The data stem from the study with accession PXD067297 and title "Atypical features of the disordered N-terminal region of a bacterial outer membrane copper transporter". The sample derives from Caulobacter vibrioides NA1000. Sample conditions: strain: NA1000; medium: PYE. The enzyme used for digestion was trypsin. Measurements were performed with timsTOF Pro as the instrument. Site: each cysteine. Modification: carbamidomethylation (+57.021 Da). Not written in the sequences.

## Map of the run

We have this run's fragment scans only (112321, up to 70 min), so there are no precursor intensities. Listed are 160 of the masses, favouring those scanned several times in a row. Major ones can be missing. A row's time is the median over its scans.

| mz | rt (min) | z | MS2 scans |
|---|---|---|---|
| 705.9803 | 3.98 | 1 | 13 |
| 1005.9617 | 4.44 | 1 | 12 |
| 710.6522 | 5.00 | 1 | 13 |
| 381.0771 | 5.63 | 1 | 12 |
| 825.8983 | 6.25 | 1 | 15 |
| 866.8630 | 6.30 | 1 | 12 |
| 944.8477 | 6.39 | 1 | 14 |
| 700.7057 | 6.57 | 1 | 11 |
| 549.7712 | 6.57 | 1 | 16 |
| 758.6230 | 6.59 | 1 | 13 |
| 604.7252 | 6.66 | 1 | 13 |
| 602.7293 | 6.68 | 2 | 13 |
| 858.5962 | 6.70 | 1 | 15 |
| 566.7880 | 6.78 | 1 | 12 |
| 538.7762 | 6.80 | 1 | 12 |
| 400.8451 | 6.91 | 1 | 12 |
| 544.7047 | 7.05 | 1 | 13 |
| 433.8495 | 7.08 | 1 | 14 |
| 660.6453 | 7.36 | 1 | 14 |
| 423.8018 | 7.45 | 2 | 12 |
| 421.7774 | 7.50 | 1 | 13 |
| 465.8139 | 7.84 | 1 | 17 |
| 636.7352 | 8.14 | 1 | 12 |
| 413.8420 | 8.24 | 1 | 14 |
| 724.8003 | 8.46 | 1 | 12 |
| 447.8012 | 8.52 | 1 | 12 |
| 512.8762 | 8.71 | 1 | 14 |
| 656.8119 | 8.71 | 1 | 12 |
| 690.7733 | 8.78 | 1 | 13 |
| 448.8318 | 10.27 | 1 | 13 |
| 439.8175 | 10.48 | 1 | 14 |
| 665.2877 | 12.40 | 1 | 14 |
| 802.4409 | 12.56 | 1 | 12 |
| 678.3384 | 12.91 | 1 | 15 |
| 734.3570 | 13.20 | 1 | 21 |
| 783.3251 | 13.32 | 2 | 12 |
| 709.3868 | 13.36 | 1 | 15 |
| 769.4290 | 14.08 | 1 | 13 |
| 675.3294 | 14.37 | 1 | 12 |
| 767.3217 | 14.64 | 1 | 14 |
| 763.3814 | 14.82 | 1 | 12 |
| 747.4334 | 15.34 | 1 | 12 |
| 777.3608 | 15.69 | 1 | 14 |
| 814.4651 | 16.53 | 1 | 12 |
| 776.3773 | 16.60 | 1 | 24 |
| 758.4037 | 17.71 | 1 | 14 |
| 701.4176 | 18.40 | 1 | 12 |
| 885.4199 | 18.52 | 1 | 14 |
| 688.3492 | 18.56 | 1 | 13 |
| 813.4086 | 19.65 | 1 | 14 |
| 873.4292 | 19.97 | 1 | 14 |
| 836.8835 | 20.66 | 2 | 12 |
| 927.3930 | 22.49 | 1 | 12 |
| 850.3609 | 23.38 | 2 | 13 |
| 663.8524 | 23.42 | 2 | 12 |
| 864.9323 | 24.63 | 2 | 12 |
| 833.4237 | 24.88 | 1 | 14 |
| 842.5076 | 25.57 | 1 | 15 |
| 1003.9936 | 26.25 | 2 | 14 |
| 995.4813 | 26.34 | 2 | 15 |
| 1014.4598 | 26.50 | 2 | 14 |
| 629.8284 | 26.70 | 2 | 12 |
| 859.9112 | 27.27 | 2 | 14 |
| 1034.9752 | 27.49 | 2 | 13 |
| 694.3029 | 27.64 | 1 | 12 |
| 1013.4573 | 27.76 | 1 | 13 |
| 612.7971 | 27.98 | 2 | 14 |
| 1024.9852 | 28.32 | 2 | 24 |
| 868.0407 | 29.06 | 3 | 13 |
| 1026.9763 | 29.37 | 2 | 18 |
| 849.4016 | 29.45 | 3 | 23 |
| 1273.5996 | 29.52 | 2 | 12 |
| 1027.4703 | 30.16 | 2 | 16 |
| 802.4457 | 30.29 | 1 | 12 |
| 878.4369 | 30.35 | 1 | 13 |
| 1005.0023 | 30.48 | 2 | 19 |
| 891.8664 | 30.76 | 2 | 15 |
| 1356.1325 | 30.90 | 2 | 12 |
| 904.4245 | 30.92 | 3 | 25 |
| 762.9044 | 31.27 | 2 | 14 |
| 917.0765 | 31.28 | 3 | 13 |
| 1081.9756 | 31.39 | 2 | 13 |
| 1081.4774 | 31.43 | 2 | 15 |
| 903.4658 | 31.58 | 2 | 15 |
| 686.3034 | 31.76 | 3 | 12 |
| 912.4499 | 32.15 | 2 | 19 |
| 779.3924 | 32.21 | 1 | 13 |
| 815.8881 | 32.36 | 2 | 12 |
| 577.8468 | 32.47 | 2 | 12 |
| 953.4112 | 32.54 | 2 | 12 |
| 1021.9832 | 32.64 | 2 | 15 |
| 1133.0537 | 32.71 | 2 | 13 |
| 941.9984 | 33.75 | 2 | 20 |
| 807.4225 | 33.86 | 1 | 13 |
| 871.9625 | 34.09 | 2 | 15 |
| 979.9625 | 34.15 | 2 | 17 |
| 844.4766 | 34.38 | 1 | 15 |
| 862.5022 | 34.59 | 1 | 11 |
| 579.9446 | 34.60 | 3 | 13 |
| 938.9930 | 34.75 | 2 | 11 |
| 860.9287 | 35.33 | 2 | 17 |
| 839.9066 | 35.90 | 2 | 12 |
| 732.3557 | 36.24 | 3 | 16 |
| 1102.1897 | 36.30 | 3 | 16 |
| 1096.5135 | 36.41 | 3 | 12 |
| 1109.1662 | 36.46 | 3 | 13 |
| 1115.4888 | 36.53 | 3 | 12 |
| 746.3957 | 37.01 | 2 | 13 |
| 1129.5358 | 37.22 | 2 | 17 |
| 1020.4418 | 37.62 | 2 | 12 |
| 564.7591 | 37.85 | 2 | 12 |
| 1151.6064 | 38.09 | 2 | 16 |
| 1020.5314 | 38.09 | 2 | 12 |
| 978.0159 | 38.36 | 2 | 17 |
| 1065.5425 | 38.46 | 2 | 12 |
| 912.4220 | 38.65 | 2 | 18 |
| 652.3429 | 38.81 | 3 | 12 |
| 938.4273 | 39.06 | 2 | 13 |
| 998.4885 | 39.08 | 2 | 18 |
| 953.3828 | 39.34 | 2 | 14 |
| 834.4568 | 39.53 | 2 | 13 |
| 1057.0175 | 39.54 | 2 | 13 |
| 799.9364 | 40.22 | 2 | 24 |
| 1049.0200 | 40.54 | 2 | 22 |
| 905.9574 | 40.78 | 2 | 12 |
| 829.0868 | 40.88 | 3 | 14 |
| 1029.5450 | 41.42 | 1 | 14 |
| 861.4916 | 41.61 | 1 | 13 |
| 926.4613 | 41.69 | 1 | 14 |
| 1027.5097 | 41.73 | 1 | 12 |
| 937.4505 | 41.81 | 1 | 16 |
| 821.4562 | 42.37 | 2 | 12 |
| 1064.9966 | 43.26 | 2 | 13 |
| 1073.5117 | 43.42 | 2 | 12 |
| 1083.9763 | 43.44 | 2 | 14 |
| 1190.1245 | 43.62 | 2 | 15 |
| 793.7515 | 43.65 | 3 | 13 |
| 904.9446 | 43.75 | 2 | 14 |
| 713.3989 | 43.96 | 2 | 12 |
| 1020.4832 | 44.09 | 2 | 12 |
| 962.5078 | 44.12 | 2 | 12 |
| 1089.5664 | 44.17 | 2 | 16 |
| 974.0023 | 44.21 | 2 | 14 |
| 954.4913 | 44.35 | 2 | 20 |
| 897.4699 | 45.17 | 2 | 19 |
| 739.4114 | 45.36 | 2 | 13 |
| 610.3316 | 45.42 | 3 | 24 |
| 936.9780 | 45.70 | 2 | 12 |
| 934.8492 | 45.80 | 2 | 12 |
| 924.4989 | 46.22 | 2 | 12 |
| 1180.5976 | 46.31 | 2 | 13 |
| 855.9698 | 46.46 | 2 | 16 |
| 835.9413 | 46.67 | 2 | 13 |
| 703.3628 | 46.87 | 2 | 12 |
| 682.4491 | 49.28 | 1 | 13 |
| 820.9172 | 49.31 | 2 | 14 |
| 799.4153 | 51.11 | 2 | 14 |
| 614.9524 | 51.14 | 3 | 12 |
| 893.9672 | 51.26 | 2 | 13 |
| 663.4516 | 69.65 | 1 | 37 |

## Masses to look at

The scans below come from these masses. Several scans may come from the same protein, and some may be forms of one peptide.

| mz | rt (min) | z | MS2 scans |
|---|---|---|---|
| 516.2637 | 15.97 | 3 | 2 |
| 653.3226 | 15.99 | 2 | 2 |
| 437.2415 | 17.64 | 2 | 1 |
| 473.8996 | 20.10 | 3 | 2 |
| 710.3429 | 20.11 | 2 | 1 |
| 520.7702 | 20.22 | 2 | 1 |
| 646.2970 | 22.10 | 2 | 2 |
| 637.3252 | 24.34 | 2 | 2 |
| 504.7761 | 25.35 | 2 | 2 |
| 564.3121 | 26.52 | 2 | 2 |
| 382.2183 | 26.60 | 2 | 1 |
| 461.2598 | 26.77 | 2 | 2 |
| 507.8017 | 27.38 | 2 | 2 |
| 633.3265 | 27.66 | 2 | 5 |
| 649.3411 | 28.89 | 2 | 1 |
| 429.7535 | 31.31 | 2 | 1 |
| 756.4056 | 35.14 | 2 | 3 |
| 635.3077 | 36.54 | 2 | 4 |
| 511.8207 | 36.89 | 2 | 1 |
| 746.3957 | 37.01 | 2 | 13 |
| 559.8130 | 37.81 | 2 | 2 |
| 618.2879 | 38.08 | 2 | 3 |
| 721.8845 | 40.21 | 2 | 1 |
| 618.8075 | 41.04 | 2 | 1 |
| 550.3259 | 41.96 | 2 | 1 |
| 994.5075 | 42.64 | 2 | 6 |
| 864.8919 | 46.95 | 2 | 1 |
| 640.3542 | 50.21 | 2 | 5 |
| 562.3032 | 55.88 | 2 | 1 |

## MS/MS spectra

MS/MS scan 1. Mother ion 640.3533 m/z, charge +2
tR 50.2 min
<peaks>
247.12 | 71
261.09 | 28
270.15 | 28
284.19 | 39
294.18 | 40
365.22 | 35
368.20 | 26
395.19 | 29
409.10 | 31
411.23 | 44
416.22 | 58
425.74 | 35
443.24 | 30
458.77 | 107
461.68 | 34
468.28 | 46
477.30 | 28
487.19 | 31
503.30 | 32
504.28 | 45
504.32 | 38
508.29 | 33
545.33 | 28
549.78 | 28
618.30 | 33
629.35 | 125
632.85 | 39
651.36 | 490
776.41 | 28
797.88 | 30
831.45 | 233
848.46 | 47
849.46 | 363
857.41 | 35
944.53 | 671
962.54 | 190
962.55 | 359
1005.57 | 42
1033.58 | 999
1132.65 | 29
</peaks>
Ions assigned:
y2 +VE	247.12
y6	629.35
y7 +F	776.41
b5	651.36
b7 +PT	849.46
b8 +L	962.55
b9 +A	1033.58
b10 +V	1132.65
b7-H2O	831.45
b7-H2O++	416.22
b8-H2O	944.53
b9-H2O++	508.29
Top hit: RYAIFPTLAVE (prob. 0.99)

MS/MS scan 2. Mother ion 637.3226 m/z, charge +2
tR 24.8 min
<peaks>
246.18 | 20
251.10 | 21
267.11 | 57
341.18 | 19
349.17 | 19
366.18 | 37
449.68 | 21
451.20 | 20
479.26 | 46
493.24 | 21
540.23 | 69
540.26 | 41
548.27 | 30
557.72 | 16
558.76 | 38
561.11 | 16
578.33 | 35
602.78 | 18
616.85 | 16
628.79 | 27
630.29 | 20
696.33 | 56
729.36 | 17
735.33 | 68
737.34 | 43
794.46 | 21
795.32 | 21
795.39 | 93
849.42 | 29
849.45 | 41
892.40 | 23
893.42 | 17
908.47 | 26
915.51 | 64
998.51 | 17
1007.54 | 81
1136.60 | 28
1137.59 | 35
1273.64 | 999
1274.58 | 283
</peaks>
Ions assigned:
y4	540.23
y6 +GV	696.33
y7 +V	795.39
y8 +L	908.47
y9 +V	1007.54
y10 +Q(+0.98)	1136.60
b2 +HQ(+0.98)	267.11
b3 +V	366.18
b4 +L	479.26
b5 +V	578.33
b8 +GVD	849.45
parent	1273.64
Top hit: HQ(+0.98)VLVGVDYDK (prob. 0.99)

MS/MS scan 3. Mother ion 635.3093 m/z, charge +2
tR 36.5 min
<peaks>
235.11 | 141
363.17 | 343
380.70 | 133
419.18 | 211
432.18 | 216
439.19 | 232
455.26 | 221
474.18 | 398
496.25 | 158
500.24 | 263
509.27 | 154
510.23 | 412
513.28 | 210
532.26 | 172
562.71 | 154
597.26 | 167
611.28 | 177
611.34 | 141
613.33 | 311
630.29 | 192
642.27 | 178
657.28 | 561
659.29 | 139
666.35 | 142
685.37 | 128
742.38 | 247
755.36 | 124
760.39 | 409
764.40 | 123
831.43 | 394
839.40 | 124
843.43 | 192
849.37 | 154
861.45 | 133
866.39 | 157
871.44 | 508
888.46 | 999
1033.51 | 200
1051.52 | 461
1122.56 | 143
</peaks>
Ions assigned:
y4	439.19
y5 +A	510.23
y6 +F	657.28
b5	455.26
b7 +SA	613.33
b8 +F	760.39
b9 +A	831.43
b10 +G	888.46
b11 +Y	1051.52
b12 +A	1122.56
b8-H2O	742.38
b10-NH3	871.44
b11-H2O	1033.51
internal YA	235.11
internal AGYA	363.17
Top hit: IANGVSAFAGYAE (prob. 0.99)

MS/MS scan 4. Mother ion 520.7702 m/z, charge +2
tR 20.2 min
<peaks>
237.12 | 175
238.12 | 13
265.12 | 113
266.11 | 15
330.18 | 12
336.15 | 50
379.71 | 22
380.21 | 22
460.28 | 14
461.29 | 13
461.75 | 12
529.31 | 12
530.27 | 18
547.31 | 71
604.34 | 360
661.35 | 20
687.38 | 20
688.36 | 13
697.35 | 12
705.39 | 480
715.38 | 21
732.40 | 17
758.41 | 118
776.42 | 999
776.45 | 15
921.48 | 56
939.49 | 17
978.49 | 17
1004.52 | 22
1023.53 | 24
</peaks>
Ions assigned:
y4	460.28
y5 +S	547.31
y6 +G	604.34
y7 +T	705.39
y8 +A	776.42
y9 +Y	939.49
b2 +TY	265.12
b3 +A	336.15
y3-NH3	330.18
y5-H2O	529.31
y7-H2O	687.38
y7-NH3	688.36
y8-H2O	758.41
y8-H2O++	379.71
y8-NH3++	380.21
y9-H2O	921.48
a2	237.12
Top hit: TYATGSLTAR (prob. 0.99)

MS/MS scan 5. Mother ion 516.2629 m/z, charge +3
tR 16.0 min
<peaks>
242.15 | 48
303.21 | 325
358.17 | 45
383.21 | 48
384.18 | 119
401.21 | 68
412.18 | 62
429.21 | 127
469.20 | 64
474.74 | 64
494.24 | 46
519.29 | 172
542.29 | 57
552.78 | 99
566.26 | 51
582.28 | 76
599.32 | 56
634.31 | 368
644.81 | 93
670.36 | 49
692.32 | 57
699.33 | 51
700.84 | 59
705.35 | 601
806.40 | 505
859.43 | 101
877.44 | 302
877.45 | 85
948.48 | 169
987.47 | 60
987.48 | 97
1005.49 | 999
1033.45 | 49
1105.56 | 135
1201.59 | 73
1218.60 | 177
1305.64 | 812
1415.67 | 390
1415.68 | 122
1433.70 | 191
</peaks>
Ions assigned:
y2 +KR	303.21
y4 +TD	519.29
y5 +D	634.31
y6 +A	705.35
y7 +T	806.40
y8 +A	877.44
y9 +A	948.48
y9++	474.74
y10 +G	1005.49
y11++ +V	552.78
y12 +N	1218.60
y13 +S	1305.64
y14 +Q	1433.70
b2 +IQ	242.15
b5 +SNV	542.29
b6 +G	599.32
b7 +A	670.36
y3-NH3	401.21
y8-H2O	859.43
y10-H2O	987.48
y10-H2O++	494.24
y12-NH3	1201.59
y13-NH3++	644.81
y14-H2O	1415.68
b6-NH3	582.28
internal QSNV	429.21
Top hit: IQSNVGAATADTDKR (prob. 0.99)

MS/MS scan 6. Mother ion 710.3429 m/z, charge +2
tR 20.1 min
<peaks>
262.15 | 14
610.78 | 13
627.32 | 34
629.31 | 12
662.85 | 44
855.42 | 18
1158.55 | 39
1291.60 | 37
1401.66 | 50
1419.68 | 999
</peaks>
Ions assigned:
y2 +SR	262.15
y5 +HID	627.32
y7 +ID	855.42
y10++ +DSY	610.78
y11 +A	1291.60
b10	1158.55
parent	1419.68
Top hit: KADSYIDHIDSR (prob. 0.90)

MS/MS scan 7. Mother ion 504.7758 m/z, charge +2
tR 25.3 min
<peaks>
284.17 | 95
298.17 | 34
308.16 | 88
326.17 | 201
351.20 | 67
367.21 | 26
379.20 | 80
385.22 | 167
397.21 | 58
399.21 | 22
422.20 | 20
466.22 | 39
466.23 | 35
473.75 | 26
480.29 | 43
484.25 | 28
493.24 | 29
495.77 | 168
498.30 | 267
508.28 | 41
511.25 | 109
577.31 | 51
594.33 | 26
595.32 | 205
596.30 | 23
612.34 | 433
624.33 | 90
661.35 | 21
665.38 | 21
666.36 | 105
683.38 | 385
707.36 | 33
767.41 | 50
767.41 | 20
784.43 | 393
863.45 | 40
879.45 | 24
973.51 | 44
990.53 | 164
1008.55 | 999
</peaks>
Ions assigned:
y2 +HK	284.17
y3 +T	385.22
y4 +L	498.30
y5 +N	612.34
y6 +A	683.38
y7 +T	784.43
b3 +(-17.03)-QLT	326.17
b4 +A	397.21
b5 +N	511.25
b6 +L	624.33
y3-H2O	367.21
y4-H2O	480.29
y5-H2O	594.33
y5-NH3	595.32
y6-NH3	666.36
y7-NH3	767.41
b3-H2O	308.16
b4-H2O	379.20
b5-H2O	493.24
a3	298.17
parent-H2O++	495.77
parent	1008.55
Top hit: (-17.03)-QLTANLTHK (prob. 0.99)

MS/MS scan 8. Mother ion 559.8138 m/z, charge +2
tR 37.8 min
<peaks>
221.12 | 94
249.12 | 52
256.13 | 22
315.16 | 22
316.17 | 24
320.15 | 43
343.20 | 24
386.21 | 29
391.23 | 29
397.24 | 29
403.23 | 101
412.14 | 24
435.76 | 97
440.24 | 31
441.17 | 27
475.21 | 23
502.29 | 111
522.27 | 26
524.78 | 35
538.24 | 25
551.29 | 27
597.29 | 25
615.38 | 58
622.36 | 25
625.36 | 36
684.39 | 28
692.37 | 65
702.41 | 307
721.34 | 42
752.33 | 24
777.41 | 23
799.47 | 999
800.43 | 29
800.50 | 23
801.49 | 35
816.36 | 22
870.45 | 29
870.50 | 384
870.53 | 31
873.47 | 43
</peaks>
Ions assigned:
y3 +IDR	403.23
y4 +V	502.29
y5 +L	615.38
y6 +S	702.41
y7 +P	799.47
y8 +A	870.50
y8++	435.76
b2 +TF	249.12
y3-NH3	386.21
y6-NH3++	343.20
y7-H2O++	391.23
Top hit: TFAPSLVIDR (prob. 0.99)

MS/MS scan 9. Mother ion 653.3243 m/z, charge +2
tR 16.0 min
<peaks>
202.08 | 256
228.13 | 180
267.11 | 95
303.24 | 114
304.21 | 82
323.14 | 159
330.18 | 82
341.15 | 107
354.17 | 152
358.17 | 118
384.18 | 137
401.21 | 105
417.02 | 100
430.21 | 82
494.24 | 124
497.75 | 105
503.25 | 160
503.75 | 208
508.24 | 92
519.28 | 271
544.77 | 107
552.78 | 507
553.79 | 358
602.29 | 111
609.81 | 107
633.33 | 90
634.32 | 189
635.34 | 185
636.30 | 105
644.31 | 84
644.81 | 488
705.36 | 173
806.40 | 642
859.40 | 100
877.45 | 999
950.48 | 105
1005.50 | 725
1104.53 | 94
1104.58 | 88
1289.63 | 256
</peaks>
Against scan 5, this peptide measures about 241.13 Da lighter. Recurring here: that scan's y4, y5, y6, y7, y8, y10 and y11++. Moved by the same mass: scan 5's b6 to 358.17 (b4 here).
Ions assigned:
y4	519.28
y5 +D	634.32
y6 +A	705.36
y7 +T	806.40
y8 +A	877.45
y10 +GA	1005.50
y10++	503.25
y11 +V	1104.58
y11++	552.78
y12++ +N	609.81
b2 +SN	202.08
b4 +VG	358.17
y3-NH3	401.21
y8-H2O++	430.21
y10-H2O++	494.24
b4-NH3	341.15
a4	330.18
parent-H2O++	644.31
parent-NH3++	644.81
internal VGA	228.13
Top hit: SNVGAATADTDKR (prob. 0.99)

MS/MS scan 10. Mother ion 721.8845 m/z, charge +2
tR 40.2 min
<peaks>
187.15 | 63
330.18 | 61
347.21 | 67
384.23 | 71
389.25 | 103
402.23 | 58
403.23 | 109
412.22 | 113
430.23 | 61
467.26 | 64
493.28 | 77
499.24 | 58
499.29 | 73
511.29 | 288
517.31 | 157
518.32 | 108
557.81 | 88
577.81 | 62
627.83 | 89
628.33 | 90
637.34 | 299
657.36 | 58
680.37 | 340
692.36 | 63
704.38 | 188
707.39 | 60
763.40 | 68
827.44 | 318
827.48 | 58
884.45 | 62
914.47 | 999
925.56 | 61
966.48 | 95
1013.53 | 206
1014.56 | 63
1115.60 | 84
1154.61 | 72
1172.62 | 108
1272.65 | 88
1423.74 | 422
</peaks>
Ions assigned:
y3 +ITR	389.25
y4 +Q	517.31
y5 +Y	680.37
y6 +F	827.44
y7 +S	914.47
y8 +V	1013.53
y11 +TGT	1272.65
b5	430.23
b8 +VSF	763.40
y4-H2O	499.29
y11-H2O++	627.83
y11-NH3++	628.33
b5-H2O	412.22
b6-H2O	511.29
Top hit: GLTGTVSFYQITR (prob. 0.99)

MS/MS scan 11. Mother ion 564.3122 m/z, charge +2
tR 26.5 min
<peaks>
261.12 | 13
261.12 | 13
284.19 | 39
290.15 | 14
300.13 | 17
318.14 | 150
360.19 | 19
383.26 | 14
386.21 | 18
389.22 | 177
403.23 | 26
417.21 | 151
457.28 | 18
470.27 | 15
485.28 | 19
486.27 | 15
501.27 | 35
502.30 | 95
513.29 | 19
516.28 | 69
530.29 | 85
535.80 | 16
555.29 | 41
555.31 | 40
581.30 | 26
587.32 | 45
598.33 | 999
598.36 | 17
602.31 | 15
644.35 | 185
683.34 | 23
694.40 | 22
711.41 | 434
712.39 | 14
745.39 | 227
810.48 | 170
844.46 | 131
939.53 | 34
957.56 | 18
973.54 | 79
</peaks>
Ions assigned:
y4	501.27
y5 +P	598.33
y6 +I	711.41
y7 +V	810.48
y8 +Y	973.54
y9++ +P	535.80
b3 +GPY	318.14
b4 +V	417.21
b5 +I	530.29
y5-NH3	581.30
b3-H2O	300.13
a3	290.15
a4	389.22
a5	502.30
parent-H2O++	555.31
internal PYV	360.19
Top hit: GPYVIPTQPR (prob. 0.99)

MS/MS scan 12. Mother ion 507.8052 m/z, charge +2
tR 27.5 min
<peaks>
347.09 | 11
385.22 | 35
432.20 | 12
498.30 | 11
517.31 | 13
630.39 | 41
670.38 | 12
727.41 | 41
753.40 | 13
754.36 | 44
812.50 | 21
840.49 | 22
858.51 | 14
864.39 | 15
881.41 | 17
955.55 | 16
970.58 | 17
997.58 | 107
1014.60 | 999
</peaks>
Ions assigned:
y5	517.31
y6 +I	630.39
y8 +LD	858.51
b3 +RLD	385.22
b4 +I	498.30
b6 +TA	670.38
b7 +G	727.41
b8 +L	840.49
a8	812.50
parent	1014.60
Top hit: RLDITAGLR (prob. 0.90)

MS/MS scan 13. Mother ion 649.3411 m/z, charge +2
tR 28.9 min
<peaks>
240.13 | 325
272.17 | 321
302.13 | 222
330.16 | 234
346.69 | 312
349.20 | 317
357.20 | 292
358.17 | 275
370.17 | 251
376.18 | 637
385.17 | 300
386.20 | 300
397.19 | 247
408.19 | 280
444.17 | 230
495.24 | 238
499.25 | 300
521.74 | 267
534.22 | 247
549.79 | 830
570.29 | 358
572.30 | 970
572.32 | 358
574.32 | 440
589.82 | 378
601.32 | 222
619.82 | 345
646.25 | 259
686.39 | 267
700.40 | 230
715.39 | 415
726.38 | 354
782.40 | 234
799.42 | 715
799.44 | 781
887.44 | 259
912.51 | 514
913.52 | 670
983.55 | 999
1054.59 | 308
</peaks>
Ions assigned:
y3 +NDK	376.18
y5 +PV	572.30
y7 +NL	799.44
y8 +I	912.51
y9 +A	983.55
y10 +A	1054.59
b6	499.25
b8 +NL	726.38
y3-H2O	358.17
y7-NH3	782.40
Top hit: GADAAINLPVNDK (prob. 0.99)

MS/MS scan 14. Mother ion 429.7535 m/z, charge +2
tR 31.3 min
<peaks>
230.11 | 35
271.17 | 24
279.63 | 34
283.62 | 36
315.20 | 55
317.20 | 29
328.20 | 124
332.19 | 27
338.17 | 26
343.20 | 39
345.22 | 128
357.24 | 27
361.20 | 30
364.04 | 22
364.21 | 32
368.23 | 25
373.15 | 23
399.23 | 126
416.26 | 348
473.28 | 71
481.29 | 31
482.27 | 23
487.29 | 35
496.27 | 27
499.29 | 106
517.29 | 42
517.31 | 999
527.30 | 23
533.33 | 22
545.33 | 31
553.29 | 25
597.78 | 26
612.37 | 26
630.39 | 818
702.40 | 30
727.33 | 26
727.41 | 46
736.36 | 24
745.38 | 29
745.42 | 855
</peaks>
Ions assigned:
y3 +GLR	345.22
y4 +A	416.26
y5 +T	517.31
y6 +I	630.39
y7 +D	745.42
y3-NH3	328.20
y4-NH3	399.23
y5-H2O	499.29
y7-H2O	727.41
y7-H2O++	364.21
b5-H2O	496.27
b6-H2O	553.29
internal TAG	230.11
internal ITAG	343.20
Top hit: LDITAGLR (prob. 0.99)

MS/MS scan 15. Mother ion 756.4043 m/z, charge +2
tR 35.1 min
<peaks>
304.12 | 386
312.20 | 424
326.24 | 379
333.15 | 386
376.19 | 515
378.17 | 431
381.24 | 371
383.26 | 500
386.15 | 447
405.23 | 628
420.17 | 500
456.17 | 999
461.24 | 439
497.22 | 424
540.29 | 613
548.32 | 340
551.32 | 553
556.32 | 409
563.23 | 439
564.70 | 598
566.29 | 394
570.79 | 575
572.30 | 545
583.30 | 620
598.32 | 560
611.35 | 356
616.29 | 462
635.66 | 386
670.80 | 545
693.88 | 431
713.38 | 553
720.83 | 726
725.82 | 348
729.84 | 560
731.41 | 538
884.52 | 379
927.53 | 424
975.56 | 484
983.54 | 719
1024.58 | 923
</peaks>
Ions assigned:
y3 +NDK	376.19
y5 +PV	572.30
y9	983.54
b8	713.38
Top hit: TLGADAAINLPVNDK (prob. 0.45)

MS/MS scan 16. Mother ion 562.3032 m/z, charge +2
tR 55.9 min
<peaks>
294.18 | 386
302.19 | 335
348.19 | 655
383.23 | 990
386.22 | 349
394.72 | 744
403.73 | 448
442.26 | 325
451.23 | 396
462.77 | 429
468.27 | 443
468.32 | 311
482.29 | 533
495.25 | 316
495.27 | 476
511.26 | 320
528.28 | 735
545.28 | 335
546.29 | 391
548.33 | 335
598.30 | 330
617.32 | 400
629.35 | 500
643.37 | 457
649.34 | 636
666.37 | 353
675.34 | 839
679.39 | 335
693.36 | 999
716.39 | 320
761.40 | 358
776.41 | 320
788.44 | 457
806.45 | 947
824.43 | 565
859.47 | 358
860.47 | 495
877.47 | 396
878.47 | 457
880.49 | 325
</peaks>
Compared with scan 1, the neutral mass is about 156.10 Da lighter. Shared peaks include that scan's y6 and y7. Shifted by that mass: scan 1's b5 to 495.27 (b4 here), b7 to 693.36 (b6 here), b8 to 806.45 (b7 here), b9 to 877.47 (b8 here).
Ions assigned:
y6	629.35
y7 +F	776.41
b3 +YAI	348.19
b4 +F	495.27
b6 +PT	693.36
b7 +L	806.45
b8 +A	877.47
b6-H2O	675.34
b7-H2O	788.44
b8-H2O	859.47
internal PTLA	383.23
Top hit: YAIFPTLAVE (prob. 0.99)

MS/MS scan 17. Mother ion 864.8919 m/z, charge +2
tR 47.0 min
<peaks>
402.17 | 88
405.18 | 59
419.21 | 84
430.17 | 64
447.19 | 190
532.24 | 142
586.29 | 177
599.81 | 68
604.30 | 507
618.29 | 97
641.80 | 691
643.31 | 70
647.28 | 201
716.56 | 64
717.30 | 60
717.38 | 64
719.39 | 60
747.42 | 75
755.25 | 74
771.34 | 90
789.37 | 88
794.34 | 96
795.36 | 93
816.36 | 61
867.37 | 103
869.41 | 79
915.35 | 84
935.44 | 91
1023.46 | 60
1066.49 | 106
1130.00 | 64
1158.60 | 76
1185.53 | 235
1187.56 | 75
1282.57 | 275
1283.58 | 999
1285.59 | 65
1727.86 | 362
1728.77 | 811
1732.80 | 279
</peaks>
Ions assigned:
y4	532.24
y5 +D	647.28
y6 +F	794.34
y9 +PFF	1185.53
y10 +P	1282.57
y10++	641.80
b5	447.19
b9	935.44
b5-NH3	430.17
b8-NH3	771.34
parent	1728.77
Top hit: AFGGNPPFFFDQNDR (prob. 0.90)

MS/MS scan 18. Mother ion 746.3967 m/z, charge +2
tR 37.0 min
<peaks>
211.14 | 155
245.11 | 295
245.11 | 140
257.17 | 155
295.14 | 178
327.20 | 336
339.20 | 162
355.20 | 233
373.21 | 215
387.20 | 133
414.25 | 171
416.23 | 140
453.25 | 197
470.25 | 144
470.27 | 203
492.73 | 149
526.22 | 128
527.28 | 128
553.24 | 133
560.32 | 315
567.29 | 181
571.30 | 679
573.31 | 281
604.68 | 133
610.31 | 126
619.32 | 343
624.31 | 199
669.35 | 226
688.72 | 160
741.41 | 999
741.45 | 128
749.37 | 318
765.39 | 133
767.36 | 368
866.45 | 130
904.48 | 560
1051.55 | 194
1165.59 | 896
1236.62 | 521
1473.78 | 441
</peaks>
Ions assigned:
y2 +PE	245.11
y3 +K	373.21
y4 +P	470.27
y5 +T	571.30
y7 +GI	741.41
y8 +Y	904.48
y9 +F	1051.55
y11 +GG	1165.59
y12 +A	1236.62
b4	327.20
y3-H2O	355.20
y12-NH3++	610.31
Top hit: GVVAGGFYGITPKPE (prob. 0.99)

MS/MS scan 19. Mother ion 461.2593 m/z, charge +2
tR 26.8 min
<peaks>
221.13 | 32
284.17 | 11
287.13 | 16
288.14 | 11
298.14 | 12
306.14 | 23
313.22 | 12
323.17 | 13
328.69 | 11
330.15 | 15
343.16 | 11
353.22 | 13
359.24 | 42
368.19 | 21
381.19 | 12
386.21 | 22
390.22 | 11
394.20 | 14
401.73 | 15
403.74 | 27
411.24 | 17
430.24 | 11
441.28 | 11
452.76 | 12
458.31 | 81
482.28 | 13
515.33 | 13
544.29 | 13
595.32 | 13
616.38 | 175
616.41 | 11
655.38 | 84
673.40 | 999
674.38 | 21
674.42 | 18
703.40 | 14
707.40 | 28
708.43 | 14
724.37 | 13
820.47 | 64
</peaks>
Ions assigned:
y3 +ALR	359.24
y4 +V	458.31
y6 +GT	616.38
y7 +G	673.40
y8 +F	820.47
b3 +TFG	306.14
y4-NH3	441.28
y7-H2O	655.38
y7-NH3++	328.69
y8-H2O++	401.73
a2	221.13
Top hit: TFGGTVALR (prob. 0.99)

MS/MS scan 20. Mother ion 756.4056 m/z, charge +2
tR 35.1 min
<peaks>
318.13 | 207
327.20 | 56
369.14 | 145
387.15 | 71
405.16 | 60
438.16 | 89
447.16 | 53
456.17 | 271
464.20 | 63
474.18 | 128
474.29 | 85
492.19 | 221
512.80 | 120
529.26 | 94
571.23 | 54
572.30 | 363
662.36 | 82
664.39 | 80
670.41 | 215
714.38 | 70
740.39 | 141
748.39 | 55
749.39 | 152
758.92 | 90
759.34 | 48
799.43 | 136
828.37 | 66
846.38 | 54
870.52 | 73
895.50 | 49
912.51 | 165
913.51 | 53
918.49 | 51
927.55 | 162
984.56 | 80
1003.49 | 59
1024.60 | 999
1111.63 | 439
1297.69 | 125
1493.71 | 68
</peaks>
Against scan 13, the neutral mass is about 214.13 Da heavier. The peaks in common include scan 13's y5, y7 and y8.
Ions assigned:
y5	572.30
y7 +NL	799.43
y8 +I	912.51
y13	1297.69
b6	529.26
y8-NH3	895.50
Top hit: TLGADAAINLPVNDK (prob. 0.90)

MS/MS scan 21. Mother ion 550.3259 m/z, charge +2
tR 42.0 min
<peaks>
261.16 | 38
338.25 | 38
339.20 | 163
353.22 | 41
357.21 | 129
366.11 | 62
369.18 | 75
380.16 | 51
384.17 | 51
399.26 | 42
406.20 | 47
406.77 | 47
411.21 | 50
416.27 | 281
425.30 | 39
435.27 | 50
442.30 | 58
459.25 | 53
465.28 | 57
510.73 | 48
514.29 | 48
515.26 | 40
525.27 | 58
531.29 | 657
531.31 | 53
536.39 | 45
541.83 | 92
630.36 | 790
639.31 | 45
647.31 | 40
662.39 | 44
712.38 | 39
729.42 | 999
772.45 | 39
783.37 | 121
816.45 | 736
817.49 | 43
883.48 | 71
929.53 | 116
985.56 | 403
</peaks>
Ions assigned:
y4	416.27
y5 +N(+0.98)	531.29
y6 +V	630.36
y7 +V	729.42
y8 +S	816.45
y9 +L	929.53
y9++	465.28
b4-H2O	353.22
internal LSVV	399.26
Top hit: IGLSVVN(+0.98)LAGR (prob. 0.99)

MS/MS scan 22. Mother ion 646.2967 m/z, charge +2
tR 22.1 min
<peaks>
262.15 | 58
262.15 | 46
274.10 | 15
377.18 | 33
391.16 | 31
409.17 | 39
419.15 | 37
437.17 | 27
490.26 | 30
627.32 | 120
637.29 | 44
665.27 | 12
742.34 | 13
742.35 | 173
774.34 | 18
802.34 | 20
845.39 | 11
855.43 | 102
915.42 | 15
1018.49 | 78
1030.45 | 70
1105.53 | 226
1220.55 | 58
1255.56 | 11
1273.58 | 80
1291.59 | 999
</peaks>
Against scan 6, this peptide measures about 128.09 Da lighter. The peaks in common include that scan's y2, y5 and y7. Moved by the same mass: that scan's b10 to 1030.45 (b9 here).
Ions assigned:
y2 +SR	262.15
y3 +D	377.18
y4 +I	490.26
y5 +H	627.32
y6 +D	742.35
y7 +I	855.43
y8 +Y	1018.49
y9 +S	1105.53
y10 +D	1220.55
b3 +ADS	274.10
b4 +Y	437.17
b6 +ID	665.27
b7 +H	802.34
b8 +I	915.42
b9 +D	1030.45
b4-H2O	419.15
a4	409.17
a7	774.34
parent-H2O++	637.29
parent	1291.59
Top hit: ADSYIDHIDSR (prob. 0.99)

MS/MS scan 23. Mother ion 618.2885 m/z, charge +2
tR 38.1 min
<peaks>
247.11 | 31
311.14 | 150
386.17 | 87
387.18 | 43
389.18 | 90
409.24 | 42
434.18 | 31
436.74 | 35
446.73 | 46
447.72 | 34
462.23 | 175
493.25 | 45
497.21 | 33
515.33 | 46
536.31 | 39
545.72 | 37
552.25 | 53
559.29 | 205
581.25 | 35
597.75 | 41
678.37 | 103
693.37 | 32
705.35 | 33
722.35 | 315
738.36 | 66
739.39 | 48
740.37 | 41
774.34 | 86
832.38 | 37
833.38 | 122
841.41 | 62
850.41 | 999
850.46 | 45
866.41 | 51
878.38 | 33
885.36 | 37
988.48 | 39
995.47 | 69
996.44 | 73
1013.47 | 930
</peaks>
Ions assigned:
y3 +YFG	386.17
y6 +PYQ	774.34
b4	462.23
b5 +P	559.29
b6 +Y	722.35
b7 +Q	850.41
b8 +Y	1013.47
b7-NH3	833.38
b8-H2O	995.47
b8-NH3	996.44
internal PYQ	389.18
internal PYQY	552.25
Top hit: KGFEPYQYFG (prob. 0.99)

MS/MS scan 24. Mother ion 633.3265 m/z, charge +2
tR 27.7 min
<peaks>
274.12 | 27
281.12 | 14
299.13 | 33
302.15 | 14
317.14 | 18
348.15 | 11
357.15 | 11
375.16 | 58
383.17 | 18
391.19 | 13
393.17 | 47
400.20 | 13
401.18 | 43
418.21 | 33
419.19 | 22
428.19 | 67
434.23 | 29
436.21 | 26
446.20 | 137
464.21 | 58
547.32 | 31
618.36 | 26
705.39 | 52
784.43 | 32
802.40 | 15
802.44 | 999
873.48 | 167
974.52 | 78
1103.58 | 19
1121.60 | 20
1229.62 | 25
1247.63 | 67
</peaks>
Ions assigned:
y4	434.23
y5 +L	547.32
y6 +A	618.36
y7 +S	705.39
y8 +P	802.44
y9 +A	873.48
y10 +T	974.52
y11 +F	1121.60
b4	393.17
b5 +A	464.21
y8-H2O	784.43
y11-H2O	1103.58
b3-H2O	274.12
b4-H2O	375.16
b5-H2O	446.20
Top hit: GSFTAPSALSATR (prob. 0.99)

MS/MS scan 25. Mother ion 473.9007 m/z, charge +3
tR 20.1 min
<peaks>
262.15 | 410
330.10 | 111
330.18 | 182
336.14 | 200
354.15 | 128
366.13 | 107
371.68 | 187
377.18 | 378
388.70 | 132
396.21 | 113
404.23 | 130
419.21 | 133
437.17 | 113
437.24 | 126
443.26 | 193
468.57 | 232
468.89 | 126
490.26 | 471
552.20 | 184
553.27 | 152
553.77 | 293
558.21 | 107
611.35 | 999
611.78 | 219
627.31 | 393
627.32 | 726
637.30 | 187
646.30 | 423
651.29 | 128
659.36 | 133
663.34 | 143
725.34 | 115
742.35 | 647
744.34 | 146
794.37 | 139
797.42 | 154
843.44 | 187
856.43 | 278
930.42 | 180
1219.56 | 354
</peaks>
Compared with scan 22, the neutral mass is about 128.10 Da heavier. The peaks in common include that scan's y2, y3, y4, y5 and y6. Shifted by that mass: that scan's b7 to 930.42 (b8 here).
Ions assigned:
y2 +SR	262.15
y3 +D	377.18
y4 +I	490.26
y5 +H	627.32
y6 +D	742.35
y6++	371.68
y9++ +SYI	553.27
y11++ +AD	646.30
b8	930.42
y7-H2O++	419.21
y11-H2O++	637.30
internal DSY	366.13
internal ADSY	437.17
Top hit: KADSYIDHIDSR (prob. 0.99)

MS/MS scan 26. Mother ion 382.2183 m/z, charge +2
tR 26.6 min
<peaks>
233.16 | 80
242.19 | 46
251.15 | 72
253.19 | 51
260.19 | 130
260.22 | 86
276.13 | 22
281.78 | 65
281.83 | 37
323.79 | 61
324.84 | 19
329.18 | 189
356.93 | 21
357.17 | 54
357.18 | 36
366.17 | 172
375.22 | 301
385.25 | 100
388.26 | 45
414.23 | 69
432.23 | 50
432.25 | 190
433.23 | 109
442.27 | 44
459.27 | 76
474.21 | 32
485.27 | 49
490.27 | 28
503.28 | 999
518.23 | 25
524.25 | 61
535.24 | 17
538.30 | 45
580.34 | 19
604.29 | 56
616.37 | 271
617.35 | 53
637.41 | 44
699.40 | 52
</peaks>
Ions assigned:
y2 +LK	260.19
y3 +D	375.22
y4 +G	432.25
y5 +A	503.28
y6 +L	616.37
y2-H2O	242.19
y5-H2O	485.27
a2	233.16
internal LAGD	357.17
Top hit: FLAGDLK (prob. 0.99)

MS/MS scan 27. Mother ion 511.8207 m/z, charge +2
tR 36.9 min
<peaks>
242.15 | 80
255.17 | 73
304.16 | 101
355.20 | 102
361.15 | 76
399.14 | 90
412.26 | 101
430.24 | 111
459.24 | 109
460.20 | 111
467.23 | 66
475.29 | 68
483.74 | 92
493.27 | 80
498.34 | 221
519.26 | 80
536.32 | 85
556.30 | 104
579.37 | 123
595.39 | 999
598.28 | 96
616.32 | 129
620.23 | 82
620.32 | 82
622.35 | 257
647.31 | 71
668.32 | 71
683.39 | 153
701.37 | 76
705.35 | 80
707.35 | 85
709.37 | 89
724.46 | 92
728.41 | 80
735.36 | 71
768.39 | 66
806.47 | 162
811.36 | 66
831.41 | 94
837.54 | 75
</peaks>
Ions assigned:
y4	498.34
y5 +P	595.39
b6	622.35
Top hit: SVLQPPLIR (prob. 0.50)

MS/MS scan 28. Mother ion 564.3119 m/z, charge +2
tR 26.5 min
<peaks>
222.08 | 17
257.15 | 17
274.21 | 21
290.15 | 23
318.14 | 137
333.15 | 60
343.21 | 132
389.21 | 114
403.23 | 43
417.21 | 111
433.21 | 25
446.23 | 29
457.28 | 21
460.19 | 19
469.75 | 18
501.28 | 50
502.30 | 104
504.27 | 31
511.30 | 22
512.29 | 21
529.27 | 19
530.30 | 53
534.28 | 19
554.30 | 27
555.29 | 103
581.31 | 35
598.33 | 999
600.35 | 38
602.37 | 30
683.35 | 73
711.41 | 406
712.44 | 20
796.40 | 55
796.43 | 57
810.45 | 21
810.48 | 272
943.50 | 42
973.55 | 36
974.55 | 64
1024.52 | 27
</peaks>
The same precursor as scan 11 and at about the same time. Shared peaks include that scan's b3, b4, b5, y4, y5, y6, y7 and y8.
Ions assigned:
y4	501.28
y5 +P	598.33
y6 +I	711.41
y7 +V	810.48
y8 +Y	973.55
b3 +GPY	318.14
b4 +V	417.21
b5 +I	530.30
y5-NH3	581.31
b5-H2O	512.29
a3	290.15
a4	389.21
a5	502.30
Top hit: GPYVIPTQPR (prob. 0.99)

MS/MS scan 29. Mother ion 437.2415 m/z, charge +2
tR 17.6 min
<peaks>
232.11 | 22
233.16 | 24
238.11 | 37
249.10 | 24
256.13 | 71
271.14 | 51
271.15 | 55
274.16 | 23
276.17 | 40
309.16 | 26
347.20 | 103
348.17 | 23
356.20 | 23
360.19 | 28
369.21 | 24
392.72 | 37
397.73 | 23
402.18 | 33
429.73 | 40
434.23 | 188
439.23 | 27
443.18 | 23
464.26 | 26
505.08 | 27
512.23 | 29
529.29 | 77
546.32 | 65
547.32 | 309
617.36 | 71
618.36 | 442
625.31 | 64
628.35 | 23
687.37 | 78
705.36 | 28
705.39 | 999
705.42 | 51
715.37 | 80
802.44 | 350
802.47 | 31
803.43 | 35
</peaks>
Against scan 24, the neutral mass is about 392.17 Da lighter. Shared peaks include scan 24's y4, y5, y6, y7 and y8.
Ions assigned:
y2 +TR	276.17
y3 +A	347.20
y4 +S	434.23
y5 +L	547.32
y5++	274.16
y6 +A	618.36
y7 +S	705.39
y8 +P	802.44
b3 +APS	256.13
y7-H2O	687.37
y8-H2O++	392.72
b3-H2O	238.11
b4-H2O	309.16
internal PSAL	369.21
Top hit: APSALSATR (prob. 0.99)

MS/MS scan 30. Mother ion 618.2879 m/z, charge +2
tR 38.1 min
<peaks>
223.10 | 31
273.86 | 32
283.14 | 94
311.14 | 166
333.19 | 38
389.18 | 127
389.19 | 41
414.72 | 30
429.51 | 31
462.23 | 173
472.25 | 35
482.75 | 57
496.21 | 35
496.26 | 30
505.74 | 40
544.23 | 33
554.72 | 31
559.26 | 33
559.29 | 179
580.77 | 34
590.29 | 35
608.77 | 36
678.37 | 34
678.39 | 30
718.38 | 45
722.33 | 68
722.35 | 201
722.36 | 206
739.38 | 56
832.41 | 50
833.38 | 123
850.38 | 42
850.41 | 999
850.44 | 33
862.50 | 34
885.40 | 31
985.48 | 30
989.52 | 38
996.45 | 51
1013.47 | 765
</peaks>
Same precursor as scan 23 and at about the same time. The peaks in common include scan 23's b4, b5, b6, b7 and b8.
Ions assigned:
y2 +FG	223.10
b3 +KGF	333.19
b4 +E	462.23
b5 +P	559.29
b6 +Y	722.35
b7 +Q	850.41
b8 +Y	1013.47
b9++ +F	580.77
y4-H2O	496.21
b7-H2O	832.41
b7-NH3	833.38
b8-NH3	996.45
a8	985.48
internal PYQ	389.18
Top hit: KGFEPYQYFG (prob. 0.99)

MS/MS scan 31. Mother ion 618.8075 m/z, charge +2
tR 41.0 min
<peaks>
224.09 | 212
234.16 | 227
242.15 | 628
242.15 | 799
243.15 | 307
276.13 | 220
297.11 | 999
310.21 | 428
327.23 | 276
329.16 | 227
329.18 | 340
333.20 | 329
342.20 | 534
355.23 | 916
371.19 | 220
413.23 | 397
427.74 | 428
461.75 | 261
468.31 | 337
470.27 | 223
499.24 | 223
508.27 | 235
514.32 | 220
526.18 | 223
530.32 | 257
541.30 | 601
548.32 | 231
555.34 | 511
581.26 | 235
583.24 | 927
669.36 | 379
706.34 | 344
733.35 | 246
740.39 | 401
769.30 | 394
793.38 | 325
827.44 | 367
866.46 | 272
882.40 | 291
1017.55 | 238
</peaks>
Ions assigned:
y2 +YD	297.11
y5 +QAS	583.24
y7 +DA	769.30
y8 +I	882.40
b3 +GLA	242.15
b4 +L	355.23
b5 +I	468.31
internal LID	342.20
Top hit: GLALIDAQASYD (prob. 0.65)

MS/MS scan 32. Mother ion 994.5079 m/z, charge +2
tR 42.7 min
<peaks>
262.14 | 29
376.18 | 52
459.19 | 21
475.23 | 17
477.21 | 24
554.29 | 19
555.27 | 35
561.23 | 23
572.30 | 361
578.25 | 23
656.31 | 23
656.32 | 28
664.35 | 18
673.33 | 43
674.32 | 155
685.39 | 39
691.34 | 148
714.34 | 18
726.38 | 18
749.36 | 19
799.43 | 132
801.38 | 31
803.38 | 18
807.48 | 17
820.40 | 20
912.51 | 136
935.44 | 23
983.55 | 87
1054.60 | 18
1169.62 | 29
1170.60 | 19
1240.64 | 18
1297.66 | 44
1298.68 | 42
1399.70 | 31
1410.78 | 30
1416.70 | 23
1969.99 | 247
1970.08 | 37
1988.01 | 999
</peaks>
Relative to scan 20, this peptide measures about 476.20 Da heavier. Shared peaks include scan 20's y5, y7 and y8.
Ions assigned:
y2 +DK	262.14
y3 +N	376.18
y5 +PV	572.30
y6 +L	685.39
y7 +N	799.43
y8 +I	912.51
y9 +A	983.55
y10 +A	1054.60
y11 +D	1169.62
y12 +A	1240.64
y13 +G	1297.66
y14 +L	1410.78
b5	477.21
b6 +T	578.25
b7 +L	691.34
b15	1416.70
y5-H2O	554.29
y5-NH3	555.27
b6-NH3	561.23
b7-H2O	673.33
b7-NH3	674.32
b9-H2O	801.38
b15-NH3	1399.70
parent	1988.01
Top hit: AGSFNTLGADAAINLPVNDK (prob. 0.99)

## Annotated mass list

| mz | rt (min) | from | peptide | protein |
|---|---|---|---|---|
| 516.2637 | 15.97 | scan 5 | IQSNVGAATADTDKR | Ferrichrome-iron receptor (A0A0H3C999) |
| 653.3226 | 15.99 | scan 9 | SNVGAATADTDKR | Ferrichrome-iron receptor (A0A0H3C999) |
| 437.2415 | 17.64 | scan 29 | APSALSATR | Ferrichrome-iron receptor (A0A0H3C999) |
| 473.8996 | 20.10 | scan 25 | KADSYIDHIDSR | Ferrichrome-iron receptor (A0A0H3C999) |
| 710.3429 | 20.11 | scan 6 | KADSYIDHIDSR | Ferrichrome-iron receptor (A0A0H3C999) |
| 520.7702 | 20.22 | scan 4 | TYATGSLTAR | Ferrichrome-iron receptor (A0A0H3C999) |
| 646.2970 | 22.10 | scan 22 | ADSYIDHIDSR | Ferrichrome-iron receptor (A0A0H3C999) |
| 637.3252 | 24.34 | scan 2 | HQ(+0.98)VLVGVDYDK | Ferrichrome-iron receptor (A0A0H3C999) |
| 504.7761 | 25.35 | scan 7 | (-17.03)-QLTANLTHK | Ferrichrome-iron receptor (A0A0H3C999) |
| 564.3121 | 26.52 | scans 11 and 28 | GPYVIPTQPR | Ferrichrome-iron receptor (A0A0H3C999) |
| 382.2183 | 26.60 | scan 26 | FLAGDLK | Ferrichrome-iron receptor (A0A0H3C999) |
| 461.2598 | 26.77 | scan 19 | TFGGTVALR | Ferrichrome-iron receptor (A0A0H3C999) |
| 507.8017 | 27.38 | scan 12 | RLDITAGLR | Ferrichrome-iron receptor (A0A0H3C999) |
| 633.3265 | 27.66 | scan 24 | GSFTAPSALSATR | Ferrichrome-iron receptor (A0A0H3C999) |
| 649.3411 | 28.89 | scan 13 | GADAAINLPVNDK | Ferrichrome-iron receptor (A0A0H3C999) |
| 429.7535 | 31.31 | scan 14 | LDITAGLR | Ferrichrome-iron receptor (A0A0H3C999) |
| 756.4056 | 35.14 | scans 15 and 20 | TLGADAAINLPVNDK | Ferrichrome-iron receptor (A0A0H3C999) |
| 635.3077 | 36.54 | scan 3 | IANGVSAFAGYAE | Ferrichrome-iron receptor (A0A0H3C999) |
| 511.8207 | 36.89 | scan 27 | SVLQPPLIR (only a guess) | Ferrichrome-iron receptor (A0A0H3C999), if the peptide is right |
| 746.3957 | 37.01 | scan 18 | GVVAGGFYGITPKPE | Ferrichrome-iron receptor (A0A0H3C999) |
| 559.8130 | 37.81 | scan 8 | TFAPSLVIDR | Ferrichrome-iron receptor (A0A0H3C999) |
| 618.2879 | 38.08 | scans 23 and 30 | KGFEPYQYFG | Ferrichrome-iron receptor (A0A0H3C999) |
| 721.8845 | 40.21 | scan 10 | GLTGTVSFYQITR | Ferrichrome-iron receptor (A0A0H3C999) |
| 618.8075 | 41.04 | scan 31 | GLALIDAQASYD (uncertain) | Ferrichrome-iron receptor (A0A0H3C999), if the peptide is right |
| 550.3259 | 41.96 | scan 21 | IGLSVVN(+0.98)LAGR | Ferrichrome-iron receptor (A0A0H3C999) |
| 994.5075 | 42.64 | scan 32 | AGSFNTLGADAAINLPVNDK | Ferrichrome-iron receptor (A0A0H3C999) |
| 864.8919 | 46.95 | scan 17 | AFGGNPPFFFDQNDR | Ferrichrome-iron receptor (A0A0H3C999) |
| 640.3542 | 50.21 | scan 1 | RYAIFPTLAVE | Ferrichrome-iron receptor (A0A0H3C999) |
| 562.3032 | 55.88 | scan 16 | YAIFPTLAVE | Ferrichrome-iron receptor (A0A0H3C999) |

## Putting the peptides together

- Scans 1, 2, 3, 4, 5, 6, 7, 8, 9, 10, 11, 12, 13, 14, 16, 17, 18, 19, 20, 21, 22, 23, 24, 25, 26, 28, 29, 30 and 32: 26 peptides of Ferrichrome-iron receptor (CCNA_01856, A0A0H3C999). These scans cover residues 79-91, 210-238, 249-271, 300-309, 327-335, 383-392, 400-410, 436-450, 467-475, 481-495, 506-518, 522-536, 553-565, 643-649 and 692-722 of its 732 residues. Scans 15, 27 and 31 may belong here too.